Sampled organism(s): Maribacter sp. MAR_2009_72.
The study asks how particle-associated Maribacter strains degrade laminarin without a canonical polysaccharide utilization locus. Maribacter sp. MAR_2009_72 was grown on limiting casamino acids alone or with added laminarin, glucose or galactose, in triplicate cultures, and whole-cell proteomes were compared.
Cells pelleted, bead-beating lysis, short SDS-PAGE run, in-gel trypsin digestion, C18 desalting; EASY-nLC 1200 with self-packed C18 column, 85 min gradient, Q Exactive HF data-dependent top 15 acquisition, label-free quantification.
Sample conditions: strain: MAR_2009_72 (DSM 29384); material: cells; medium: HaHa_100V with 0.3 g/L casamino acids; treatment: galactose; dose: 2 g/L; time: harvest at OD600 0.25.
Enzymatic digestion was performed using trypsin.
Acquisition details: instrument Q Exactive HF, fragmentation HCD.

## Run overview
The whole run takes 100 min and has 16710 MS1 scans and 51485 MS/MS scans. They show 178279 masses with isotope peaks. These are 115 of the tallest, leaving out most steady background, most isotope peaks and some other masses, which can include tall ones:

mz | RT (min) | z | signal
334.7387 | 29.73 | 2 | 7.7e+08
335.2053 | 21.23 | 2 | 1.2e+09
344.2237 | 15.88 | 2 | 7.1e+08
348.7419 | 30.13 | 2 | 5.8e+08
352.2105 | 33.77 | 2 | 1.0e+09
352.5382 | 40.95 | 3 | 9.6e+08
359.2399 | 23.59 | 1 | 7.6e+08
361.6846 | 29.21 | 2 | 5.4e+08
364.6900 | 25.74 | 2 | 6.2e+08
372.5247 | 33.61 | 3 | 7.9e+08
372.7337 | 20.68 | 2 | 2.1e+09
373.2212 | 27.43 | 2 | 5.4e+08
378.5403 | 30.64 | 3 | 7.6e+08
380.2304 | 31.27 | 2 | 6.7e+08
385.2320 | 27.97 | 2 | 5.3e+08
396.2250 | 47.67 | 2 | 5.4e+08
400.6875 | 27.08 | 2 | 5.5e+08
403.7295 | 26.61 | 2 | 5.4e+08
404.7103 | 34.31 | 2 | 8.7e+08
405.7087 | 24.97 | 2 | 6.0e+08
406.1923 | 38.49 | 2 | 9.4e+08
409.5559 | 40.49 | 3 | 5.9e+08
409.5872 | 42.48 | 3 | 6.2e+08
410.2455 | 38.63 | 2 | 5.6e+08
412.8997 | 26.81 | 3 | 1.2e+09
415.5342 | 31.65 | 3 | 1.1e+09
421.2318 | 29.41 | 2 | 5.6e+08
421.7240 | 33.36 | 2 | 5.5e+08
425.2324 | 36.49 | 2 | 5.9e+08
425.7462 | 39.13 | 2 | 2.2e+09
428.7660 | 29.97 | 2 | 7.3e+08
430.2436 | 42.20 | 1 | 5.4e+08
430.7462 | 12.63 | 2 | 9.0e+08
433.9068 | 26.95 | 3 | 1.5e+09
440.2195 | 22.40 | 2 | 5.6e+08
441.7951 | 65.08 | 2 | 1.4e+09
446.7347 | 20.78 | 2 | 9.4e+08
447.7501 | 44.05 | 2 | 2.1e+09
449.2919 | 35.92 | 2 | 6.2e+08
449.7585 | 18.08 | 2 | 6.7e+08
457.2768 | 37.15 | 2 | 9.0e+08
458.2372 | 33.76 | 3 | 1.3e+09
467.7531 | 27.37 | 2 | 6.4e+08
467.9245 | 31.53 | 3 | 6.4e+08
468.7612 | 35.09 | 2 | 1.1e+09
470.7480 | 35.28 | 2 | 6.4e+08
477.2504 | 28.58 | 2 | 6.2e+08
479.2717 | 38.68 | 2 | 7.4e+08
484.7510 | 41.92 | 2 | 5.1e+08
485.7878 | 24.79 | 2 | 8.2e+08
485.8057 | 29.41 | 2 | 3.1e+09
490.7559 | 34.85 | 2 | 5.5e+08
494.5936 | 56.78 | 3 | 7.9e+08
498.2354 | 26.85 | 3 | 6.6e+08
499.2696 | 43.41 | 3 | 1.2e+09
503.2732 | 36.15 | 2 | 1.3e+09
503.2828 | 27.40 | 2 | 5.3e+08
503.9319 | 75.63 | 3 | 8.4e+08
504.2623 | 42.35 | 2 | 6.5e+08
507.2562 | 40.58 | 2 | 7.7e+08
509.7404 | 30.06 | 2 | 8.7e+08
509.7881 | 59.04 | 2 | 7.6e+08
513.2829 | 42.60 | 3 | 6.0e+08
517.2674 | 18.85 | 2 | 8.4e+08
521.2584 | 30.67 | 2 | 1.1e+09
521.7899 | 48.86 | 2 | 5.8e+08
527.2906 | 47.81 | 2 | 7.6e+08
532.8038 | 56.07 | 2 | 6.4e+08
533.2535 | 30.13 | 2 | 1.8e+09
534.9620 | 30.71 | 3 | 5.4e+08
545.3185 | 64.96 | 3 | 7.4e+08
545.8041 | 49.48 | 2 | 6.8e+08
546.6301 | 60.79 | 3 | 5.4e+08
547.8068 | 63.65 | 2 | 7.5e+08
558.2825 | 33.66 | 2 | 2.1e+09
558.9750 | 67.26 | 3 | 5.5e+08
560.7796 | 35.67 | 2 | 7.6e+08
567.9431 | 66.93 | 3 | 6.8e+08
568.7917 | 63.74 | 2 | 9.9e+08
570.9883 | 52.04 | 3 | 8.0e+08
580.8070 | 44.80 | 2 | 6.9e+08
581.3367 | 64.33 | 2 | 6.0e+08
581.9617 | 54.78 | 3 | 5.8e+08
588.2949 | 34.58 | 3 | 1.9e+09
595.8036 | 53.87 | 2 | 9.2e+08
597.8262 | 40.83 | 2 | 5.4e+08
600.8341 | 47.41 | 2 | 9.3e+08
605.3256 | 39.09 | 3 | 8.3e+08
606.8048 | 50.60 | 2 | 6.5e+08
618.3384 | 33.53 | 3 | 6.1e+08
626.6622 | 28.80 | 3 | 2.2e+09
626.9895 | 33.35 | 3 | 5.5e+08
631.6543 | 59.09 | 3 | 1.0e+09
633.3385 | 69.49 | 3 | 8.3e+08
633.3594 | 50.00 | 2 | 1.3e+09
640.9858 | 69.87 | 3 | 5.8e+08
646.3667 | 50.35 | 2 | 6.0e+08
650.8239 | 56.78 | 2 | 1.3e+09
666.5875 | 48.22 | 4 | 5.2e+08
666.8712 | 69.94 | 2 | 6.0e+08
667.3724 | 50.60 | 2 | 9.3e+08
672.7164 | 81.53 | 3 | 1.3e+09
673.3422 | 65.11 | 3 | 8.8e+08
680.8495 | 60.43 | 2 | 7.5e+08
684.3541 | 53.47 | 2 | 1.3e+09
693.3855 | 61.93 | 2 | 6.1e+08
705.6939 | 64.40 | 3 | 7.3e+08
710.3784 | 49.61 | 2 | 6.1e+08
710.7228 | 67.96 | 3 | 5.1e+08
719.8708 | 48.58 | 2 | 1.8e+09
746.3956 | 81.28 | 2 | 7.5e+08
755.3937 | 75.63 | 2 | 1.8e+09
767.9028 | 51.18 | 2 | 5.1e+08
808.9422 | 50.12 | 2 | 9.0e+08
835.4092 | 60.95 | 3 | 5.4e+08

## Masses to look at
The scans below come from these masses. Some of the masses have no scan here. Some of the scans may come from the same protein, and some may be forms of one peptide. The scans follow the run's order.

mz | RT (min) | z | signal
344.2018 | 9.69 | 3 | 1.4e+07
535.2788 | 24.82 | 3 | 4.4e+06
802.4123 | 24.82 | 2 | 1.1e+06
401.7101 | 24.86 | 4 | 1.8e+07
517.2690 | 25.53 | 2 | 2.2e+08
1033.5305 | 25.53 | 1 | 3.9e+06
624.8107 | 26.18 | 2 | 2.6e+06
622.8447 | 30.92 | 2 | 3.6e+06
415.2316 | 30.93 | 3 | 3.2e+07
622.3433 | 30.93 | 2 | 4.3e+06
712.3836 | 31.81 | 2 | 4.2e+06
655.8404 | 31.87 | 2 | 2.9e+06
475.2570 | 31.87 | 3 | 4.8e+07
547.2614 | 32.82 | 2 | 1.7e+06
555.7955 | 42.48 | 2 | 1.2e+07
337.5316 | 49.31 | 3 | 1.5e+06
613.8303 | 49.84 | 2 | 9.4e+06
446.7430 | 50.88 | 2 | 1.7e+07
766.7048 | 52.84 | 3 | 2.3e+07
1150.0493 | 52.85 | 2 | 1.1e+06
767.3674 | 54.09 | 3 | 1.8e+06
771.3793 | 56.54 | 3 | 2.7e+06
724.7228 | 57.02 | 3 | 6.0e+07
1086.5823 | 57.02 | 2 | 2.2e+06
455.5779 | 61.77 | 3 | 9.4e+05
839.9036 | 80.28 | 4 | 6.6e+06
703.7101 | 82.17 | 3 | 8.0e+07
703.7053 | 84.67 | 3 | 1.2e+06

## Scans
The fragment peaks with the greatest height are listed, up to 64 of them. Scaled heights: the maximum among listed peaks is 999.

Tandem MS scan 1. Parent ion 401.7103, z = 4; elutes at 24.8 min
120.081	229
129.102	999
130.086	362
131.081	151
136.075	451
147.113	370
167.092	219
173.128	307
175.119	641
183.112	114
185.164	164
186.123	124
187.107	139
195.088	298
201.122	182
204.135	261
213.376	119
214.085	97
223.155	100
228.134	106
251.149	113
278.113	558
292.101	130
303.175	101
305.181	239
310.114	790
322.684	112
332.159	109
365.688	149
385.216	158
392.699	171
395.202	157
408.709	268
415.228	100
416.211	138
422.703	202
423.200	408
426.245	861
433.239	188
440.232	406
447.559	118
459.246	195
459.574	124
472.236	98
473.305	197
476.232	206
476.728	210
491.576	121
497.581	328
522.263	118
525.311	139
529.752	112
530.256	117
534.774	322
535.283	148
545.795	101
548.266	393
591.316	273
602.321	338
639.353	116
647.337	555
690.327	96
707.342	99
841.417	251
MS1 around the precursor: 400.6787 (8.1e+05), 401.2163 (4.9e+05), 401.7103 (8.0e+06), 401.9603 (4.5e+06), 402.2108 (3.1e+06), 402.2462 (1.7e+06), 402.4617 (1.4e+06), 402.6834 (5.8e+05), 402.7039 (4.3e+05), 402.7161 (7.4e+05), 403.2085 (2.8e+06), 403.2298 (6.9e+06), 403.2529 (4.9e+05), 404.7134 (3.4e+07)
Peaks accounted for:
mz,ion
129.10,y1-H2O
310.11,internal DGH
647.34,y6
423.20,b4
440.23,y12+++
548.27,y5
147.11,y1
130.09,y1-NH3
497.58,y14+++
534.77,y10++
591.32,y11++
204.14,y2
841.42,y8
305.18,y3
476.73,y9-NH3++
476.23,y9-H2O++
459.25,y13+++
433.24,y4
201.12,a2
392.70,y7++
395.20,a4
187.11,y2-NH3
416.21,y4-NH3
186.12,y2-H2O
530.26,y5-H2O
415.23,y4-H2O
Ranked matches:
  LDGHIVQGHVDQTGK, 99%

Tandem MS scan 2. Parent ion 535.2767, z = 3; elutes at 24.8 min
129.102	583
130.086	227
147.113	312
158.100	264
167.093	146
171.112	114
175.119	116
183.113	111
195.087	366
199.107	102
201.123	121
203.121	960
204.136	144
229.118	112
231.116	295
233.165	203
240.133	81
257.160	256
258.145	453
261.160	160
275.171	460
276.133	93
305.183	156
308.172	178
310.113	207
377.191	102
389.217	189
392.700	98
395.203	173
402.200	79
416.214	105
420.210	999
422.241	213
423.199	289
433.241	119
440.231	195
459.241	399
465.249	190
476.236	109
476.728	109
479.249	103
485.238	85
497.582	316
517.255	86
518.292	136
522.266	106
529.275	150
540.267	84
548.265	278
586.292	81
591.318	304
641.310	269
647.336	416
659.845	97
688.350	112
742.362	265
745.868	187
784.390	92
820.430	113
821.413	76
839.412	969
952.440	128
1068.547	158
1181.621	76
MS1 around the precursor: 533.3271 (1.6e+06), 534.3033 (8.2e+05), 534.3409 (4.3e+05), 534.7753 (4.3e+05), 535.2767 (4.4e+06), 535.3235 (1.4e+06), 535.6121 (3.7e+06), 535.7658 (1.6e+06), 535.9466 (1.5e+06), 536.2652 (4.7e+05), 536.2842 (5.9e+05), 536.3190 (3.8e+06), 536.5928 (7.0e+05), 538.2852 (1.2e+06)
The same neutral mass as scan 1, in a different charge state and at about the same time. Shared peaks include scan 1's y4, y5, y6, y7++, y11++, y12+++, y13+++ and y14+++.
Peaks accounted for:
mz,ion
129.10,y1-H2O
258.15,a3
647.34,y6
459.24,y13+++
497.58,y14+++
147.11,y1
591.32,y11++
423.20,b4
548.27,y5
641.31,b12-H2O++
130.09,y1-NH3
310.11,internal DGH
440.23,y12+++
745.87,y14++
308.17,internal GHI
395.20,a4
1068.55,y10
305.18,y3
529.28,precursor-H2O+++
204.14,y2
952.44,y9-NH3
201.12,a2
433.24,y4
820.43,b8
229.12,b2
688.35,y13++
476.24,y9-H2O++
476.73,y9-NH3++
416.21,y4-NH3
479.25,b9++
392.70,y7++
659.85,y12++
784.39,y7
485.24,y9++
586.29,b11++
402.20,b8-NH3++
1181.62,y11
Ranked matches:
  LDGHIVQGHVDQTGK, 99%

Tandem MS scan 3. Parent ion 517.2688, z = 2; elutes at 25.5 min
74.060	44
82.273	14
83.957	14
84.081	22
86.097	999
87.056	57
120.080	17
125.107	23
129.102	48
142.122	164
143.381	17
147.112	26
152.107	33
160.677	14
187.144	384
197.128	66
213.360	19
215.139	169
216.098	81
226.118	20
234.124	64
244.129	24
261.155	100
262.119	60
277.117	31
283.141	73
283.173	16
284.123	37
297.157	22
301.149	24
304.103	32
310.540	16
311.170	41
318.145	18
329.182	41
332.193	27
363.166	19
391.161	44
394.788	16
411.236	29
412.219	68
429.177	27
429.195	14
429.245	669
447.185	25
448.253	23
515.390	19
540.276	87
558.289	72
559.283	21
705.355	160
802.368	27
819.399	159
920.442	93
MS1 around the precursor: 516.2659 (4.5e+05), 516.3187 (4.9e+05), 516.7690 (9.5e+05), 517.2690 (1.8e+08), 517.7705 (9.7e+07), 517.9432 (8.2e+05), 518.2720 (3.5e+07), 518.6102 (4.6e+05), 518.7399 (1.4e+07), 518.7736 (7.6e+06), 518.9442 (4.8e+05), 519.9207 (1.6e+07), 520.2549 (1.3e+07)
Peaks accounted for:
mz,ion
86.10,imm. L/I
429.25,y4
187.14,a2
215.14,b2
705.36,y6
819.40,y7
261.16,y2
920.44,y8
540.28,y5-H2O
216.10,internal TN
283.14,internal PAN
558.29,y5
412.22,y4-NH3
197.13,b2-H2O
234.12,internal NF-CO
262.12,internal NF
87.06,imm. N
129.10,y1-H2O
74.06,imm. T
391.16,internal NFE
311.17,b3-H2O
329.18,b3
277.12,internal FE
411.24,y4-H2O
802.37,y7-NH3
332.19,y3
147.11,y1
244.13,y2-NH3
84.08,imm. K-NH3
363.17,internal TNF
120.08,imm. F
Ranked matches:
  ITNFEPANK, 99%

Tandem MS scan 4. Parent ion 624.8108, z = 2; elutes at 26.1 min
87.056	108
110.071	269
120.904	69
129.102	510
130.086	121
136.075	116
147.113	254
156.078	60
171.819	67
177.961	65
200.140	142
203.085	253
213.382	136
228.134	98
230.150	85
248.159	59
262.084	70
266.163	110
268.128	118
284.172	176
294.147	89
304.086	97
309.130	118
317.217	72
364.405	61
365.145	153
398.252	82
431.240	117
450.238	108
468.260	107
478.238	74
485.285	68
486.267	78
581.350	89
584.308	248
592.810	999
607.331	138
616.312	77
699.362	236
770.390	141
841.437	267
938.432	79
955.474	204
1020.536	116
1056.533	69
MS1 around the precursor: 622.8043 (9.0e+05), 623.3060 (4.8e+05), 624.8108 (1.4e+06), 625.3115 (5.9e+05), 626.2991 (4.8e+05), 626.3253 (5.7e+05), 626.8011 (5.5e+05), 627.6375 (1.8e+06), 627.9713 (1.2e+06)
Peaks accounted for:
mz,ion
592.81,precursor-CH4SO++
129.10,y1-H2O
841.44,b7
147.11,y1
699.36,b5
955.47,b8
770.39,b6
130.09,y1-NH3
87.06,imm. N
294.15,y2
230.15,y2-CH4SO
398.25,b3
938.43,b8-NH3
486.27,y5-CH4SO
478.24,b8++
Ranked matches:
  RLQWDAANM[Oxidation]K, 99%

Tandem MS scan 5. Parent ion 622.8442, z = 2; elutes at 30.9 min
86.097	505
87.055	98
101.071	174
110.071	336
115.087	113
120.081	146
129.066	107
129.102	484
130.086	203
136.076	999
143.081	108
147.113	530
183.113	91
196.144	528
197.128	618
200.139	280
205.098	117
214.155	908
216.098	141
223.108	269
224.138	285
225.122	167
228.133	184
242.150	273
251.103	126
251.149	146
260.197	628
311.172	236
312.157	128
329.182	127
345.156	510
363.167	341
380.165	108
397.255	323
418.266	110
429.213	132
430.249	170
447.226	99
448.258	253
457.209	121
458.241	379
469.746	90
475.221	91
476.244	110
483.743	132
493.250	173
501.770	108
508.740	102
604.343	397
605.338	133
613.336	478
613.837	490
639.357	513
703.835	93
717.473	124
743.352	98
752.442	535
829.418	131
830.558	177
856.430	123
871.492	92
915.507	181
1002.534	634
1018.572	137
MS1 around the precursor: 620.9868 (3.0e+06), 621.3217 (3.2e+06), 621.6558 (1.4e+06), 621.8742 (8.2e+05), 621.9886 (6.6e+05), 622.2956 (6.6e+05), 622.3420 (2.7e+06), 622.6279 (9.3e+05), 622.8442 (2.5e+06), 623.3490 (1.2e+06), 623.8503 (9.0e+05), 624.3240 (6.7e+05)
Peaks accounted for:
mz,ion
136.08,imm. Y
214.16,a2
1002.53,y8
260.20,y2
752.44,y6
147.11,y1
639.36,y5
86.10,imm. L/I
613.84,precursor-H2O++ 13C
129.10,y1-H2O
613.34,precursor-H2O++
110.07,imm. H
397.26,y3
224.14,b2-H2O
200.14,internal LN-CO
242.15,b2
223.11,internal SY-CO
311.17,b3-H2O
130.09,y1-NH3
228.13,internal LN
915.51,y7
101.07,a1
493.25,internal LNQH
225.12,b2-NH3
251.15,internal HL
483.74,b8-H2O++
829.42,b7-H2O
312.16,b3-NH3
329.18,b3
251.10,internal SY
501.77,y8++
380.17,internal NQH
87.06,imm. N
475.22,b4-NH3
Ranked matches:
  QLSYLNQHLK selected as M+1, 99%

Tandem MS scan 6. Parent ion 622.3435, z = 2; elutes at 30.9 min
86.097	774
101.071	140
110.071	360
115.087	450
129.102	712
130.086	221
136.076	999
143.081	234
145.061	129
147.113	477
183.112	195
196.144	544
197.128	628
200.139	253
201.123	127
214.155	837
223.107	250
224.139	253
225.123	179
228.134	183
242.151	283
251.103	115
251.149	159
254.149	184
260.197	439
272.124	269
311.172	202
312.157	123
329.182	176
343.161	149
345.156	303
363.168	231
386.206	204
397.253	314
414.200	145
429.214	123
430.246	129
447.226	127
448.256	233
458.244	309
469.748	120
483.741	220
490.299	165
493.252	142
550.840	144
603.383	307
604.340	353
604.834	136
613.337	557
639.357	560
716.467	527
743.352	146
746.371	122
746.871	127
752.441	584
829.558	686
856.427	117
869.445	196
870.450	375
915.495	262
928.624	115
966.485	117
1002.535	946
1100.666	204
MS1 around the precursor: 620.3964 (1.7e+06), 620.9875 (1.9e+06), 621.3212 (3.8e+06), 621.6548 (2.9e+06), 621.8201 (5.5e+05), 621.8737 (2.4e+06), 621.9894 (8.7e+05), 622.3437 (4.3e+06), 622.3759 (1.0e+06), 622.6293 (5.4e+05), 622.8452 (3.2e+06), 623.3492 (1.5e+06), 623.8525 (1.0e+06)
Peaks accounted for:
mz,ion
136.08,imm. Y
1002.54,y8
214.16,a2
86.10,imm. L/I
129.10,y1-H2O
752.44,y6
639.36,y5
613.34,precursor-H2O++
147.11,y1
260.20,y2
110.07,imm. H
397.25,y3
242.15,b2
915.50,y7
200.14,internal LN-CO
224.14,b2-H2O
223.11,internal SY-CO
130.09,y1-NH3
483.74,b8-H2O++
311.17,b3-H2O
183.11,internal LS-H2O
228.13,internal LN
225.12,b2-NH3
329.18,b3
251.15,internal HL
493.25,internal LNQH
101.07,a1
201.12,internal LS
312.16,b3-NH3
966.49,b8-H2O
251.10,internal SY
Ranked matches:
  QLSYLNQHLK, 99%

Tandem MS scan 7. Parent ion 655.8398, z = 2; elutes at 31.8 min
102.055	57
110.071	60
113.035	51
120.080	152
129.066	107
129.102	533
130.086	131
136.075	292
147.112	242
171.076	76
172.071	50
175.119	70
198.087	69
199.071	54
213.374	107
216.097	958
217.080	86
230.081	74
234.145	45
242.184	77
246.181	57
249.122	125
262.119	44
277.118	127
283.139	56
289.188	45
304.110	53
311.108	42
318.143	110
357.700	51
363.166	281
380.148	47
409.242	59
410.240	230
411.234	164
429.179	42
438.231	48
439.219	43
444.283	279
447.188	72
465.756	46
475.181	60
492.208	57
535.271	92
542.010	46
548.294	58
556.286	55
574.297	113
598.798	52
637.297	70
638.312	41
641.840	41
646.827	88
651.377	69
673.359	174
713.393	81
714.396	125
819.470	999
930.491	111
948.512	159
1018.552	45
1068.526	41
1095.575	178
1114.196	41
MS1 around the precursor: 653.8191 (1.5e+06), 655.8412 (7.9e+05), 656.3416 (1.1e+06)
Peaks accounted for:
mz,ion
819.47,y7
216.10,b2
129.10,y1-H2O
136.08,imm. Y
363.17,b3
147.11,y1
410.24,y7++
1095.58,y9
411.23,internal PANK
948.51,y8
120.08,imm. F
130.09,y1-NH3
277.12,internal FE
249.12,internal FE-CO
574.30,internal PANKY
646.83,precursor-H2O++
198.09,b2-H2O
651.38,y5
475.18,b4-NH3
409.24,y3
548.29,y9++
246.18,y2
492.21,b4
102.06,imm. E
283.14,internal PAN
199.07,b2-NH3
465.76,y8-H2O++
262.12,internal NF
Ranked matches:
  TNFEPANKYVK, 99%

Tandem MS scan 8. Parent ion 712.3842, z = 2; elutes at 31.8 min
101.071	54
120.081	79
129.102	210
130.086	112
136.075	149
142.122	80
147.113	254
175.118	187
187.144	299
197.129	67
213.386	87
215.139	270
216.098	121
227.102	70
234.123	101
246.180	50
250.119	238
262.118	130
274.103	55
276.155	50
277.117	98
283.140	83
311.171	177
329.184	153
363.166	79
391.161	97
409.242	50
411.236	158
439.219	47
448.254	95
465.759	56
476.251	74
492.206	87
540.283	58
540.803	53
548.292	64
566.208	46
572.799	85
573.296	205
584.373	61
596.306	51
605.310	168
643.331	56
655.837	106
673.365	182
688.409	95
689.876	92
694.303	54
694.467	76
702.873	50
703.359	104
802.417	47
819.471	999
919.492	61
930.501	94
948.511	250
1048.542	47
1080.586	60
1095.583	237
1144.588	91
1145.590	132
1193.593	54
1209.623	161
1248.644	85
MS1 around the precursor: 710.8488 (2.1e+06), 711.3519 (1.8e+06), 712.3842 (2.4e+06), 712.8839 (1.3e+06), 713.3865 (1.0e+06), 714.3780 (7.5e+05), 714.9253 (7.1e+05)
Relative to scan 7, the neutral mass is about 113.09 Da heavier. The peaks in common include scan 7's y1, y2, y3, y7, y8, y9 and y9++. Shifted by that mass: that scan's b2 to 329.18 (b3 here), b3 to 476.25 (b4 here).
Peaks accounted for:
mz,ion
819.47,y7
187.14,a2
215.14,b2
147.11,y1
948.51,y8
1095.58,y9
129.10,y1-H2O
673.37,internal PANKYV
311.17,b3-H2O
605.31,y10++
1209.62,y10
411.24,internal PANK
329.18,b3
136.08,imm. Y
262.12,internal NF
216.10,internal TN
130.09,y1-NH3
655.84,y11++
234.12,internal NF-CO
277.12,internal FE
391.16,internal NFE
448.25,a4
930.50,y8-H2O
492.21,internal TNFE
283.14,internal PAN
363.17,internal TNF
120.08,imm. F
476.25,b4
227.10,internal EP
197.13,b2-H2O
548.29,y9++
465.76,y8-H2O++
596.31,y10-H2O++
246.18,y2
409.24,y3
Ranked matches:
  ITNFEPANKYVK, 99%

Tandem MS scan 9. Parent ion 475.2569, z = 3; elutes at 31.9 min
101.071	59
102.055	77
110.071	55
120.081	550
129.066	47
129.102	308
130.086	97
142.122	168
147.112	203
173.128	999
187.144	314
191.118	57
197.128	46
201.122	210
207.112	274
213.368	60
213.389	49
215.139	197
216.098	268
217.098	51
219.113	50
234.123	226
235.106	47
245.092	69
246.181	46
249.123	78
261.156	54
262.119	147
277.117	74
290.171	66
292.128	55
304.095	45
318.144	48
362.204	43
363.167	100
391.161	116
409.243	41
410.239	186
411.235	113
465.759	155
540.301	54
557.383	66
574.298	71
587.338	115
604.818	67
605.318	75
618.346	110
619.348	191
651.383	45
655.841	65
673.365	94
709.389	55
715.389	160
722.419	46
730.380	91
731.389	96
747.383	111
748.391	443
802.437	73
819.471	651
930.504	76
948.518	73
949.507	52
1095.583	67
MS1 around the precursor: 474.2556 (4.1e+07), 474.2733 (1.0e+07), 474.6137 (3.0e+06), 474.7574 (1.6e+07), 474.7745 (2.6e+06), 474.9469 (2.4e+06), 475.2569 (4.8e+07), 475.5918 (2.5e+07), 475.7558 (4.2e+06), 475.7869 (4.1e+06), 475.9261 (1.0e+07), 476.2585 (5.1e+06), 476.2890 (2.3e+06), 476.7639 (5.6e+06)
The same neutral mass as scan 8, at another charge and at about the same time. Shared peaks include scan 8's y1, y2, y3, y7, y8, y9, y10++ and y11++.
Peaks accounted for:
mz,ion
819.47,y7
120.08,imm. F
187.14,a2
129.10,y1-H2O
147.11,y1
215.14,b2
410.24,y7++
465.76,y8-H2O++
391.16,internal NFE
411.24,internal PANK
363.17,internal TNF
130.09,y1-NH3
673.37,internal PANKYV
102.06,imm. E
930.50,y8-H2O
605.32,y10++
948.52,y8
574.30,internal PANKY
1095.58,y9
655.84,y11++
197.13,b2-H2O
246.18,y2
722.42,y6
651.38,y5
409.24,y3
Ranked matches:
  ITNFEPANKYVK, 99%

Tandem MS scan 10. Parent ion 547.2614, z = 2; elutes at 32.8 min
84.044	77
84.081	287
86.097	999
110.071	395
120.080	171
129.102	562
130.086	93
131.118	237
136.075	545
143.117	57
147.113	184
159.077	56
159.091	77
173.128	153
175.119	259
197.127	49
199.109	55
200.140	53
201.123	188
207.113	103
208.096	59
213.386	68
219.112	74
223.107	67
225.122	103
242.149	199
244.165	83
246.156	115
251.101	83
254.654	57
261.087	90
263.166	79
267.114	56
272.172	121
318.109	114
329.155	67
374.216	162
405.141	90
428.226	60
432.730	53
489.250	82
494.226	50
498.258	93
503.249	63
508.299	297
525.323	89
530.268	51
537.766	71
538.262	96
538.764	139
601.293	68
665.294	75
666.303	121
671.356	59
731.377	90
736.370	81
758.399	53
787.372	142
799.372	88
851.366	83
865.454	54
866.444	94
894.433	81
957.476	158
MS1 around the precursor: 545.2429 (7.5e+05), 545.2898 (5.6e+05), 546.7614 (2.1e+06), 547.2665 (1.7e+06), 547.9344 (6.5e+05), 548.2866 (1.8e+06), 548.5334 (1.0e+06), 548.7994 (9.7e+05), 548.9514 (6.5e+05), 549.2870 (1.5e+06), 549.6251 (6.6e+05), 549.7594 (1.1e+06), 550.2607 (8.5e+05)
Peaks accounted for:
mz,ion
86.10,imm. L/I
129.10,y1-H2O
84.08,imm. K-NH3
242.15,b2
147.11,y1
787.37,y7-CH4SO
225.12,b2-NH3
130.09,y1-NH3
799.37,b7
851.37,y7
84.04,imm. Q-NH3
159.09,imm. W
665.29,y6
537.77,precursor-H2O++
601.29,y6-CH4SO
428.23,b3
Ranked matches:
  LQWDAANM[Oxidation]K selected as M+1, 50%

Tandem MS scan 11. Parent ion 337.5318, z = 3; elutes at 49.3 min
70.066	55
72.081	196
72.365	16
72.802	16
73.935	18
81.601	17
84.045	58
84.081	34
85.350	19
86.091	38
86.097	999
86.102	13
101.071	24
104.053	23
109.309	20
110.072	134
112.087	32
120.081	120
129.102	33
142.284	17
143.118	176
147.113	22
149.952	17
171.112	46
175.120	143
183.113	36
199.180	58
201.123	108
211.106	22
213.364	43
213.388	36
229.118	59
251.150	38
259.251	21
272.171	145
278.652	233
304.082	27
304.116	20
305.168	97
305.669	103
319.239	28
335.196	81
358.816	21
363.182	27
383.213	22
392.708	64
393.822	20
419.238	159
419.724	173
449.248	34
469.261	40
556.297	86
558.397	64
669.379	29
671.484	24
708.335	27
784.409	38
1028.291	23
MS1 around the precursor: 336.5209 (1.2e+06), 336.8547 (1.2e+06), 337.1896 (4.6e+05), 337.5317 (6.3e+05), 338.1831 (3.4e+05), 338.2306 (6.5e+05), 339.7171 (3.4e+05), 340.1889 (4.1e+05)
Peaks accounted for:
mz,ion
86.10,imm. L/I
278.65,y4++
419.24,y3
272.17,y2
175.12,y1
110.07,imm. H
120.08,imm. F
201.12,internal ID-CO
556.30,y4
335.20,y5++
392.71,y6++
229.12,internal ID
199.18,a2
70.07,imm. P
784.41,y6
251.15,internal LH
449.25,y7++
112.09,imm. R-NH3
669.38,y5
Ranked matches:
  IIDLHFPR, 99%

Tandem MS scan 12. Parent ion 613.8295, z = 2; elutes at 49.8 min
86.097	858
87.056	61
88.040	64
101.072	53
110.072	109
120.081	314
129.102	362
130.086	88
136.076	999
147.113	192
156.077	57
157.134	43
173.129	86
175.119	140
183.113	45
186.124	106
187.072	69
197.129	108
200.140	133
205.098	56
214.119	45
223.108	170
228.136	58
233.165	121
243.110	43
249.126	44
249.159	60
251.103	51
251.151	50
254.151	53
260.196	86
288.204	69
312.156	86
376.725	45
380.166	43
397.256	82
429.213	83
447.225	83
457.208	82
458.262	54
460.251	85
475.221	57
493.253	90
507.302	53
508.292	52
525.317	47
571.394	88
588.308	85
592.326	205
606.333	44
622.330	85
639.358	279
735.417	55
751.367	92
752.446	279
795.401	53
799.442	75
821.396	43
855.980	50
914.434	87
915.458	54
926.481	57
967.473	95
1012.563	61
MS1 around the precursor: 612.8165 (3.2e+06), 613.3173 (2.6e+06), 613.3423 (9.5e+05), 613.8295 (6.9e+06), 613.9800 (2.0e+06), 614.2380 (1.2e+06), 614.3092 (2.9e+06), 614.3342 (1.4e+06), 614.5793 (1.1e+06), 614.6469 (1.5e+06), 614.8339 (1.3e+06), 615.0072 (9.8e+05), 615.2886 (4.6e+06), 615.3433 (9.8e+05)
Against scan 6, this peptide measures about 17.03 Da lighter. Shared peaks include scan 6's y1, y2, y3, y5 and y6. Shifted by that mass: that scan's b3 to 312.16.
Peaks accounted for:
mz,ion
136.08,imm. Y
86.10,imm. L/I
129.10,y1-H2O
639.36,y5
752.45,y6
147.11,y1
223.11,internal SY-CO
200.14,internal LN-CO
110.07,imm. H
197.13,a2
967.47,b8
493.25,y8-NH3++
130.09,y1-NH3
312.16,b3
260.20,y2
588.31,b5
622.33,y5-NH3
447.23,a4
457.21,b4-H2O
397.26,y3
87.06,imm. N
228.14,internal LN
475.22,b4
735.42,y6-NH3
458.26,y7++
101.07,imm. Q
507.30,y4-H2O
508.29,y4-NH3
251.10,internal SY
251.15,internal HL
525.32,y4
376.73,y6++
380.17,internal NQH
243.11,internal NQ
Ranked matches:
  [Gln->pyro-Glu]-QLSYLNQHLK, 99%

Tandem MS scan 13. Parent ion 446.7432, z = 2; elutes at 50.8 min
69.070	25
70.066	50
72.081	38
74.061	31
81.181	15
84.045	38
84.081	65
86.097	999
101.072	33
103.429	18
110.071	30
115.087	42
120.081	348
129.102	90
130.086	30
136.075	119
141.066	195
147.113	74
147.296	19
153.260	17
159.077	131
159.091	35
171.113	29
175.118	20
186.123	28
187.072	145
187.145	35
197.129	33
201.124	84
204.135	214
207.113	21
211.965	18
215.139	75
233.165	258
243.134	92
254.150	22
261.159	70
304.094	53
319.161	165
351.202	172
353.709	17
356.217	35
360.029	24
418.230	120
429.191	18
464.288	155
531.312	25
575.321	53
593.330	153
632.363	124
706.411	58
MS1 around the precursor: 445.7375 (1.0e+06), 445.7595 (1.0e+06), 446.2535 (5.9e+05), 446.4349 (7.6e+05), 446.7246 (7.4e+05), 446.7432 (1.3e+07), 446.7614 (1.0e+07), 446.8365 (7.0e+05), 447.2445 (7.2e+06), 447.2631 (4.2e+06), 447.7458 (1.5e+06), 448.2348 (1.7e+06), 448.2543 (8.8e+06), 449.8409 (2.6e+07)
Peaks accounted for:
mz,ion
86.10,imm. L/I
120.08,imm. F
233.17,internal LF-CO
204.14,y2
351.20,y3
464.29,y4
593.33,y5
187.07,b2
159.08,a2
243.13,internal IE
129.10,y1-H2O
215.14,internal IE-CO
147.11,y1
261.16,internal LF
84.08,imm. K-NH3
706.41,y6
575.32,y5-H2O
84.05,imm. E-H2O
356.22,internal IEL
130.09,y1-NH3
186.12,y2-H2O
353.71,y6++
Ranked matches:
  ADIELFGK, 99%

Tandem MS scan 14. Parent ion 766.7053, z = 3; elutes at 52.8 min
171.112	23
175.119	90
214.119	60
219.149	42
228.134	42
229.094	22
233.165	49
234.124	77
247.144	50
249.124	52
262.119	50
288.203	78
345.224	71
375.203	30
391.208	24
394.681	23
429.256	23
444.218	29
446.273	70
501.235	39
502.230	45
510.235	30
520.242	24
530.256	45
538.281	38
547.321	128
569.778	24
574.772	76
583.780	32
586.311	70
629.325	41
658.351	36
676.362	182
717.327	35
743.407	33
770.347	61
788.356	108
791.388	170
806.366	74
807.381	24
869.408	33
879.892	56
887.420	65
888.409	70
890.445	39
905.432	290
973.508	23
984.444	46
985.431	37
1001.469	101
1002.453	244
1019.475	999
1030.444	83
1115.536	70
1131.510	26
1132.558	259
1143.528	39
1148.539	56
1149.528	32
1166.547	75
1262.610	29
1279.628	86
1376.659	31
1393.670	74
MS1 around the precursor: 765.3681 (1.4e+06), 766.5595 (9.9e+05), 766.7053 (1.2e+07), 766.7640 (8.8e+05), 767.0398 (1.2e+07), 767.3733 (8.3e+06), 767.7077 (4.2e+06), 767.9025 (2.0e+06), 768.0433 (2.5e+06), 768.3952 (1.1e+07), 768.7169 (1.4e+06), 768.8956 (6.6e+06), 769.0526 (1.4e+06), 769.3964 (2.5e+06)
Peaks accounted for:
mz,ion
1019.48,b10
905.43,b9
1132.56,y10
1002.45,b10-NH3
676.36,y6
791.39,y7
547.32,y5
788.36,b8-H2O
1001.47,b10-H2O
175.12,y1
1279.63,b12
288.20,y2
234.12,internal NF-CO
574.77,b11-H2O++
1166.55,b11
1393.67,b13
806.37,b8
345.22,y3
888.41,b9-NH3
1115.54,y10-NH3
446.27,y4
887.42,b9-H2O
214.12,internal VN
1148.54,b11-H2O
249.12,a2
262.12,internal NF
502.23,b4-H2O
228.13,internal IN
501.24,b10-H2O++
658.35,y6-H2O
717.33,b7-H2O
1149.53,b11-NH3
583.78,b11++
1376.66,b13-NH3
375.20,internal NFI
510.24,b10++
444.22,b9-H2O++
1262.61,b12-NH3
520.24,b4
394.68,b8-H2O++
171.11,internal AV
229.09,internal NN
Ranked matches:
  EFKDGTGAVNFINNDETTGIR, 99%

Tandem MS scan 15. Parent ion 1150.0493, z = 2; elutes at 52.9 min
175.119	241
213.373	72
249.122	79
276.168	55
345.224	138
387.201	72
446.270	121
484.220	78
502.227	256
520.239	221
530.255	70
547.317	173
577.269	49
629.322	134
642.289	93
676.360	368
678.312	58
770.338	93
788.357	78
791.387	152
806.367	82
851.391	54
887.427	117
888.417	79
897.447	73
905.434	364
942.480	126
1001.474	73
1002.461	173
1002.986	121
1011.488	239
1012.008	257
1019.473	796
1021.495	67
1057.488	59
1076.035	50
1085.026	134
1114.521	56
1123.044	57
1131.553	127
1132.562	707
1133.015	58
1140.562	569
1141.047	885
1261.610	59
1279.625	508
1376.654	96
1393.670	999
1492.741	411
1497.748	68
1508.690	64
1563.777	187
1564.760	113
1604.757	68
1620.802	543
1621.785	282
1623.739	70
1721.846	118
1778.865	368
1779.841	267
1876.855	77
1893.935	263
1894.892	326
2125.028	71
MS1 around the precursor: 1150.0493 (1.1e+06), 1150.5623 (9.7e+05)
Peaks accounted for:
mz,ion
1393.67,b13
1141.05,precursor-NH3++
1019.47,b10
1132.56,y10
1140.56,precursor-H2O++
1620.80,y15
1279.63,b12
1492.74,y13
1778.87,y17
676.36,y6
905.43,b9
502.23,b4-H2O
175.12,y1
1011.49,y19++
520.24,b4
1563.78,y14
1002.46,b10-NH3
547.32,y5
791.39,y7
345.22,y3
1085.03,y20++
1002.99,y19-NH3++
446.27,y4
1721.85,y16
887.43,b9-H2O
1376.65,b13-NH3
806.37,b8
888.42,b9-NH3
249.12,a2
788.36,b8-H2O
1876.86,y18-NH3
1001.47,b10-H2O
387.20,b3-H2O
1604.76,b15-H2O
1261.61,b12-H2O
678.31,b6
276.17,internal FK
1076.04,y20-H2O++
577.27,b5
Ranked matches:
  EFKDGTGAVNFINNDETTGIR selected as M+1, 99%

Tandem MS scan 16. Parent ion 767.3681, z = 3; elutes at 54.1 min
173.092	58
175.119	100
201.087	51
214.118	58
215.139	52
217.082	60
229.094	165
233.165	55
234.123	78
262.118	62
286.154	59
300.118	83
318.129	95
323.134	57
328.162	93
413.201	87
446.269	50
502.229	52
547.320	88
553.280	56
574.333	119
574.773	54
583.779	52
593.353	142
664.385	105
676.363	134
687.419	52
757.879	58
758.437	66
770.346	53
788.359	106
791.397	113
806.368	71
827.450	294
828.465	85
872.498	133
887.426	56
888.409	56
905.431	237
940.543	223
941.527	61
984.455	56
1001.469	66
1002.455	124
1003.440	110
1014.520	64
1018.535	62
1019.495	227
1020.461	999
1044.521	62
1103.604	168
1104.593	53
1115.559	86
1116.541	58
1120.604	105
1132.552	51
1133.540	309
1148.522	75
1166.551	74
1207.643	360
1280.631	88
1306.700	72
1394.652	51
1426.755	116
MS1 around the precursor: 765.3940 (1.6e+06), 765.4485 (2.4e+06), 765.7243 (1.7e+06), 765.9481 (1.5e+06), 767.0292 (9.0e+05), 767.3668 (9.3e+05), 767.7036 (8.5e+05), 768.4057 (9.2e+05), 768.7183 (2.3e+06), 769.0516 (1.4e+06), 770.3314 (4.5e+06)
Peaks accounted for:
mz,ion
1020.46,y9
1133.54,y10
905.43,b9
1019.50,b10
676.36,y6
1002.46,b10-NH3
791.40,y7
1003.44,y9-NH3
788.36,b8-H2O
175.12,y1
547.32,y5
1280.63,y11
234.12,internal NF-CO
1148.52,b11-H2O
1166.55,b11
806.37,b8
1001.47,b10-H2O
262.12,internal NF
214.12,internal VN
888.41,b9-NH3
887.43,b9-H2O
574.77,b11-H2O++
583.78,b11++
502.23,b4-H2O
1394.65,b13
446.27,y4
Ranked matches:
  EFKDGTGAVNFIN[Deamidated]NDETTGIR selected as M+1, 50%
  EFKDGTGAVNFINN[Deamidated]DETTGIR selected as M+1, 40%

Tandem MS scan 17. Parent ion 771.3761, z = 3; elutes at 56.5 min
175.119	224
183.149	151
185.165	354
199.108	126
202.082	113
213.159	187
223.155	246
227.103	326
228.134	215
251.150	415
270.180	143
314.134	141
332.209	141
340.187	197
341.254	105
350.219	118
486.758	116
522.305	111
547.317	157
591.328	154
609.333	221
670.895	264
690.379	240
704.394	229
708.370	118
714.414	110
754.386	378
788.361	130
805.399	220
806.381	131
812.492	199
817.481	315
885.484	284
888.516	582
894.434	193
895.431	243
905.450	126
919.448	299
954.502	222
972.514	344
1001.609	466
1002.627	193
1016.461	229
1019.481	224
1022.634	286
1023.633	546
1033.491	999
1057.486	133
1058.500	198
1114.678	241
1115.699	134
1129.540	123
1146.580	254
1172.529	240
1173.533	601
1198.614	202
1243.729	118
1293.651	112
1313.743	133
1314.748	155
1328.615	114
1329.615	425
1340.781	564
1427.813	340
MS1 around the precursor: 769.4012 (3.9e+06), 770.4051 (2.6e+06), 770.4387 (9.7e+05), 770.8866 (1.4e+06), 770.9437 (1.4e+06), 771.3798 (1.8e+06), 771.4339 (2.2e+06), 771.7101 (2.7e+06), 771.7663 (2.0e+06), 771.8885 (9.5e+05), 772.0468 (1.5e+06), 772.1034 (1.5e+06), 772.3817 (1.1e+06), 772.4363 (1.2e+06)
Relative to scan 14, this peptide measures about 14.01 Da heavier. Recurring here: scan 14's b8, b9, b10, y1 and y5. Shifted by that mass: scan 14's y6 to 690.38, y7 to 805.40, y10 to 1146.58.
Peaks accounted for:
mz,ion
1033.49,y9
919.45,y8
1146.58,y10
690.38,y6
1016.46,y9-NH3
1019.48,b10
175.12,y1
805.40,y7
228.13,internal GAV
547.32,y5
806.38,b8
788.36,b8-H2O
905.45,b9
1129.54,y10-NH3
1293.65,y11
Ranked matches:
  EFKDGTGAVNFINNDE[Methyl]TTGIR, 90%

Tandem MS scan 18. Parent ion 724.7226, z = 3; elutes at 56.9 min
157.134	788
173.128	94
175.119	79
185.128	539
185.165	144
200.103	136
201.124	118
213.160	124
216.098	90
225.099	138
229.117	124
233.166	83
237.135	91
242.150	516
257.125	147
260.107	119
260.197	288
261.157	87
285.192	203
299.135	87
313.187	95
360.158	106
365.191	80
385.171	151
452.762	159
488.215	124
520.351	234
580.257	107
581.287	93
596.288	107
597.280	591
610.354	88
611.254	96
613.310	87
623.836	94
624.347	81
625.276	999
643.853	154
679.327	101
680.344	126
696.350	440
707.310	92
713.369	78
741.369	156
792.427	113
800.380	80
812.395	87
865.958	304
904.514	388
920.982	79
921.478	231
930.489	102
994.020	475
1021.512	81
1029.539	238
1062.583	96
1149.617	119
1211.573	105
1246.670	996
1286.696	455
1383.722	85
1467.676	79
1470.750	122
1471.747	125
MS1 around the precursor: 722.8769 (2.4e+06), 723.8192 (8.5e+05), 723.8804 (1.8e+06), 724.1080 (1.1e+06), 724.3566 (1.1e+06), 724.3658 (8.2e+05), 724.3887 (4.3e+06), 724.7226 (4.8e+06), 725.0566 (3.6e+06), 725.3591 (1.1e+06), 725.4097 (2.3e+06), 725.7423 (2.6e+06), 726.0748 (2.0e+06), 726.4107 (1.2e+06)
Peaks accounted for:
mz,ion
1246.67,y12
157.13,a2
185.13,b2
242.15,b3
994.02,y19++
904.51,y8
865.96,y16++
260.20,y2
1029.54,y20++
520.35,y4
921.48,y17-NH3++
285.19,a4
452.76,y8++
385.17,internal PTAD
257.13,internal GAQ
225.10,internal SH
200.10,internal AQ
1471.75,y14 13C
1470.75,y14
1149.62,y11
201.12,internal LS
792.43,y15++
1062.58,y10
313.19,b4
623.84,y12++
173.13,internal LS-CO
261.16,internal FL
1383.72,y13
233.17,internal FL-CO
920.98,y17-H2O++
Ranked matches:
  LAGAQFLSHPSGTPTADFIIK selected as M+1, 99%

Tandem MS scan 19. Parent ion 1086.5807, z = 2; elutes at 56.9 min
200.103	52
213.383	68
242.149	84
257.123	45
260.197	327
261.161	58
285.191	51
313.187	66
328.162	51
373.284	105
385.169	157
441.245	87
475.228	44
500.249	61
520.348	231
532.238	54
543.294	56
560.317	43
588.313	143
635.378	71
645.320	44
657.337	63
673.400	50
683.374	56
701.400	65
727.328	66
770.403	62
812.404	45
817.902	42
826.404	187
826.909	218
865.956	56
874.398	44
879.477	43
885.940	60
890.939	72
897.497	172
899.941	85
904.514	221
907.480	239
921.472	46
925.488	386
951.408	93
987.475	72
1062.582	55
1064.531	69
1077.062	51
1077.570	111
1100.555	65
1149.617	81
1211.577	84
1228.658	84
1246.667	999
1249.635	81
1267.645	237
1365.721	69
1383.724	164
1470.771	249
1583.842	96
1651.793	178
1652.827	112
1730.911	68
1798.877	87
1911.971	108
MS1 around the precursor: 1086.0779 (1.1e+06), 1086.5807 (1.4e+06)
Peaks accounted for:
mz,ion
1246.67,y12
925.49,b9
260.20,y2
1470.77,y14
907.48,b9-H2O
1267.65,b13
520.35,y4
904.51,y8
826.91,b17++ 13C
826.40,b17++
1651.79,b17
897.50,a9
1383.72,y13
385.17,internal PTAD
588.31,b6
1077.57,precursor-NH3++
1911.97,b19
373.28,y3
1583.84,y15
441.25,b5
1798.88,b18
899.94,b18++
242.15,b3
1228.66,y12-H2O
1249.64,b13-H2O
1149.62,y11
890.94,b18-H2O++
635.38,y5
1365.72,y13-H2O
1730.91,y16
313.19,b4
701.40,b7
261.16,internal FL
865.96,y16++
1062.58,y10
532.24,internal PTADF
200.10,internal AQ
1077.06,precursor-H2O++
328.16,internal AGAQ
285.19,a4
673.40,a7
921.47,y17-NH3++
257.12,internal GAQ
645.32,internal PTADFI
560.32,a6
817.90,b17-NH3++
Ranked matches:
  LAGAQFLSHPSGTPTADFIIK selected as M+1, 99%

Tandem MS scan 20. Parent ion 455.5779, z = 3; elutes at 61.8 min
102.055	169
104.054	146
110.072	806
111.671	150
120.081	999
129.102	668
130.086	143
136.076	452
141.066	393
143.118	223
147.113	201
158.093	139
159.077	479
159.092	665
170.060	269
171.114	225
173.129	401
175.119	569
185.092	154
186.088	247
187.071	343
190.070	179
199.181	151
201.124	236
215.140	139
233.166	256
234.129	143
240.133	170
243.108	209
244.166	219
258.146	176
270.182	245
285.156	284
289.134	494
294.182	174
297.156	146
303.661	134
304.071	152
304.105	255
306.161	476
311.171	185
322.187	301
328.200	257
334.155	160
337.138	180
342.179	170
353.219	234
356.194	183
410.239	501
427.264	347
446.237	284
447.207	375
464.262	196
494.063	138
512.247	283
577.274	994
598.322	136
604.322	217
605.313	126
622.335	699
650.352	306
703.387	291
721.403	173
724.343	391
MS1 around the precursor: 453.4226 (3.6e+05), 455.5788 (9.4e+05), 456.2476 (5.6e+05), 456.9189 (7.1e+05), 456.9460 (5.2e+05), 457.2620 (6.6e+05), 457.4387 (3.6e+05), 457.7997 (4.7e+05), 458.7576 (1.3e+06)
Peaks accounted for: -
Ranked matches: unassigned

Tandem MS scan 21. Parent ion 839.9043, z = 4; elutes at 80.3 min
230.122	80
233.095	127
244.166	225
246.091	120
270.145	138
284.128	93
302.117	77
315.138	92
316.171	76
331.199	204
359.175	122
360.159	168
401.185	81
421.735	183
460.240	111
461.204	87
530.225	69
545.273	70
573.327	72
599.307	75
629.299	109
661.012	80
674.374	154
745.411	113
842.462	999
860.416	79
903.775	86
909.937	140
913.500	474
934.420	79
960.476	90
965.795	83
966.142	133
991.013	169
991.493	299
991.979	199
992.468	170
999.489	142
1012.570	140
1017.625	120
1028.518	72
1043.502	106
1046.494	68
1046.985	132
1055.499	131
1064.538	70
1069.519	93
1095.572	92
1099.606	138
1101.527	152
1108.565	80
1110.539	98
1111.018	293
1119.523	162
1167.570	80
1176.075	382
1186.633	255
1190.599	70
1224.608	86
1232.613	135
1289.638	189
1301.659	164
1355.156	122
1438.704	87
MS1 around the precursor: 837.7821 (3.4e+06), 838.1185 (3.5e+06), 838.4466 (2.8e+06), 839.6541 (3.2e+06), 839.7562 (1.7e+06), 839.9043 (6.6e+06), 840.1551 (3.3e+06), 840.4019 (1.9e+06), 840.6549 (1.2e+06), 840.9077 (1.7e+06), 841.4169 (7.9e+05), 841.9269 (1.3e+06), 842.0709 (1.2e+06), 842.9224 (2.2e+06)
Peaks accounted for:
mz,ion
842.46,y8
913.50,y9
1176.08,y21++
1111.02,y20-NH3++
1186.63,y12
244.17,y2
331.20,y3
1289.64,y23++
421.74,y8++
360.16,b3
1301.66,y13
1119.52,y20++
674.37,y6
1101.53,b10-NH3
999.49,y27+++
909.94,y17++
1012.57,y10
1099.61,y11
270.15,internal PAT
1232.61,y22++
1046.99,y19-NH3++
1055.50,y19++
233.10,internal MT
1355.16,y24++
359.18,internal MNL
246.09,internal MN
745.41,y7
460.24,y4
629.30,b6-H2O
1438.70,y14
461.20,b4
903.78,y24+++
965.80,y26+++
1167.57,y21-NH3++
599.31,internal PATIES
573.33,y5
530.23,b5-H2O
1046.49,y19-H2O++
Ranked matches:
  DLMTSVMNLLQQYHNEHDSSVAPATIESPK selected as M+1, 99%

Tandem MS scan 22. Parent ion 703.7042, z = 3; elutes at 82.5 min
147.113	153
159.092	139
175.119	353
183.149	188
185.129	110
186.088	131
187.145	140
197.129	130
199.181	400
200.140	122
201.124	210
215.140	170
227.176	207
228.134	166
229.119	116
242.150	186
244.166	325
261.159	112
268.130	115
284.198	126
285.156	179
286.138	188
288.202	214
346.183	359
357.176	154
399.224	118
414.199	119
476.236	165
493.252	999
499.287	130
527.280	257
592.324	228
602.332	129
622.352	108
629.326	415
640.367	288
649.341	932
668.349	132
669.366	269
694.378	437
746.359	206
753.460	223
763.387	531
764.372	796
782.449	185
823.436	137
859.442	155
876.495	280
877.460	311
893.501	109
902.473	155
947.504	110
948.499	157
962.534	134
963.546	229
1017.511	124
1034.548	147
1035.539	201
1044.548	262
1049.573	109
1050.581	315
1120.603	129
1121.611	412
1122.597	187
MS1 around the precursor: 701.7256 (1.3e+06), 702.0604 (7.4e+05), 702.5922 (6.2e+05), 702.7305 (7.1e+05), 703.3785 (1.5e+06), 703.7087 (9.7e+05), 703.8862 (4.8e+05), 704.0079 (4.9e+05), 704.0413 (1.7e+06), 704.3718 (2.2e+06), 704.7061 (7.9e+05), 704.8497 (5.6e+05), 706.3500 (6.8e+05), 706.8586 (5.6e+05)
Peaks accounted for:
mz,ion
493.25,y4
649.34,y6
763.39,y7
346.18,y3
175.12,y1
640.37,b7
527.28,b6
592.32,y5
753.46,b8
746.36,y7-NH3
286.14,internal GID
242.15,b3
285.16,internal LNG
859.44,y8-NH3
357.18,b4
1034.55,y10
499.29,a6
284.20,internal GLL
1017.51,y10-NH3
414.20,b5
399.22,internal IDGL
947.50,y9
893.50,b10-H2O
622.35,b7-H2O
Ranked matches:
  AGIDGLLIGTYSALNGVFGNR selected as M+1, 90%

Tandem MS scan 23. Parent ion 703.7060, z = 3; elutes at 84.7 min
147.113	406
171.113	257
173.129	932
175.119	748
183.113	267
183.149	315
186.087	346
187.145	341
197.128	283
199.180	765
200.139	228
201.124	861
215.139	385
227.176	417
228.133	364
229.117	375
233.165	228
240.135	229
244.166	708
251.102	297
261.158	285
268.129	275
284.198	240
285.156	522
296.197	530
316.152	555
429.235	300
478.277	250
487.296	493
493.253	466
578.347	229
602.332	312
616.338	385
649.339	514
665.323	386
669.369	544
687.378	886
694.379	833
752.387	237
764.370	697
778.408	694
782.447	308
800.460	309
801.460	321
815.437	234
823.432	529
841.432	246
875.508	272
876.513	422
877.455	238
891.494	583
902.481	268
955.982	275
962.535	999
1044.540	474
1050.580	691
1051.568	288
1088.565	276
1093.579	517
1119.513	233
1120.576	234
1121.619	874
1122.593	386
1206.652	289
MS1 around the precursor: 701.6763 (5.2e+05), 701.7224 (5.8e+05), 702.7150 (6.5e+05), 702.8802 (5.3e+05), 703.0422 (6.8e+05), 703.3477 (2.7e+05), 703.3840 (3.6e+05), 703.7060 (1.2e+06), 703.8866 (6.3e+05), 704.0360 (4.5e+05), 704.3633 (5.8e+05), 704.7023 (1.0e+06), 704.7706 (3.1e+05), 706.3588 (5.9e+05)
Peaks accounted for:
mz,ion
669.37,b6
823.43,y7
1044.54,b9
147.11,y1
782.45,b7
261.16,y2
752.39,y6
Ranked matches:
  RGDIVQIFDIEAYITNNK, 90%
Probable second peptide in the scan: VTLMAILEDVFR (2+, m/z 703.89): y1 175.12, b2 201.12, y5 665.32, y6 778.41, y7 891.49, y8 962.54, y9 1093.58, y10 1206.65

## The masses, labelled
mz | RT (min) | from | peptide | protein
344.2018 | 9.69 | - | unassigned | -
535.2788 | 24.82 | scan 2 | LDGHIVQGHVDQTGK | -
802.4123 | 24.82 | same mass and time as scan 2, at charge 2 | LDGHIVQGHVDQTGK | -
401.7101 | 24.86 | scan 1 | LDGHIVQGHVDQTGK | -
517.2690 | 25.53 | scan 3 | ITNFEPANK | Oxidoreductase family, NAD-binding Rossmann fold (A0A1H4LDE0)
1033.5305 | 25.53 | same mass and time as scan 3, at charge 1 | ITNFEPANK | Oxidoreductase family, NAD-binding Rossmann fold (A0A1H4LDE0)
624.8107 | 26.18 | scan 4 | RLQWDAANM[Oxidation]K | Oxidoreductase family, NAD-binding Rossmann fold (A0A1H4LDE0)
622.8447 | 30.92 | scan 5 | QLSYLNQHLK selected as M+1 | -
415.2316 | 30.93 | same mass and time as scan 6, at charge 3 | QLSYLNQHLK | -
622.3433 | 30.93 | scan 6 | QLSYLNQHLK | -
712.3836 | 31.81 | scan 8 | ITNFEPANKYVK | Oxidoreductase family, NAD-binding Rossmann fold (A0A1H4LDE0)
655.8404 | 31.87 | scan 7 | TNFEPANKYVK | Oxidoreductase family, NAD-binding Rossmann fold (A0A1H4LDE0)
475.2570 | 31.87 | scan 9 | ITNFEPANKYVK | Oxidoreductase family, NAD-binding Rossmann fold (A0A1H4LDE0)
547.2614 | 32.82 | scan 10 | LQWDAANM[Oxidation]K selected as M+1 (uncertain) | Oxidoreductase family, NAD-binding Rossmann fold (A0A1H4LDE0), if the peptide is right
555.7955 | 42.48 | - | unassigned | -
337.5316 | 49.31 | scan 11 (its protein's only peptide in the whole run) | IIDLHFPR | Cell volume regulation protein A (A0A1H4TQ82) (rests on one peptide)
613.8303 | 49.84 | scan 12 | [Gln->pyro-Glu]-QLSYLNQHLK | -
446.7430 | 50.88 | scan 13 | ADIELFGK | -
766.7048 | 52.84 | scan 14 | EFKDGTGAVNFINNDETTGIR | -
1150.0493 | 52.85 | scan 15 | EFKDGTGAVNFINNDETTGIR selected as M+1 | -
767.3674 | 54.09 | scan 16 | EFKDGTGAVNFIN[Deamidated]NDETTGIR selected as M+1 (uncertain) | -
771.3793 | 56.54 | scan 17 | EFKDGTGAVNFINNDE[Methyl]TTGIR | -
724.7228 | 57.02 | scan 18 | LAGAQFLSHPSGTPTADFIIK selected as M+1 | -
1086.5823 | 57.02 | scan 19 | LAGAQFLSHPSGTPTADFIIK selected as M+1 | -
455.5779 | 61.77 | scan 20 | unassigned | -
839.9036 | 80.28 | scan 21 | DLMTSVMNLLQQYHNEHDSSVAPATIESPK selected as M+1 | -
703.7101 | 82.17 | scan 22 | AGIDGLLIGTYSALNGVFGNR selected as M+1 | RagB/SusD family nutrient uptake outer membrane protein (A0ABU7IW30)
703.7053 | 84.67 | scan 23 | RGDIVQIFDIEAYITNNK | -

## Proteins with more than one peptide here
- Scans 3, 4, 7, 8 and 9: 4 peptides of Oxidoreductase family, NAD-binding Rossmann fold (SAMN05192540_1267, A0A1H4LDE0, Maribacter dokdonensis). These scans cover residues 454-475 of its 485 residues. Scan 10 may belong here too.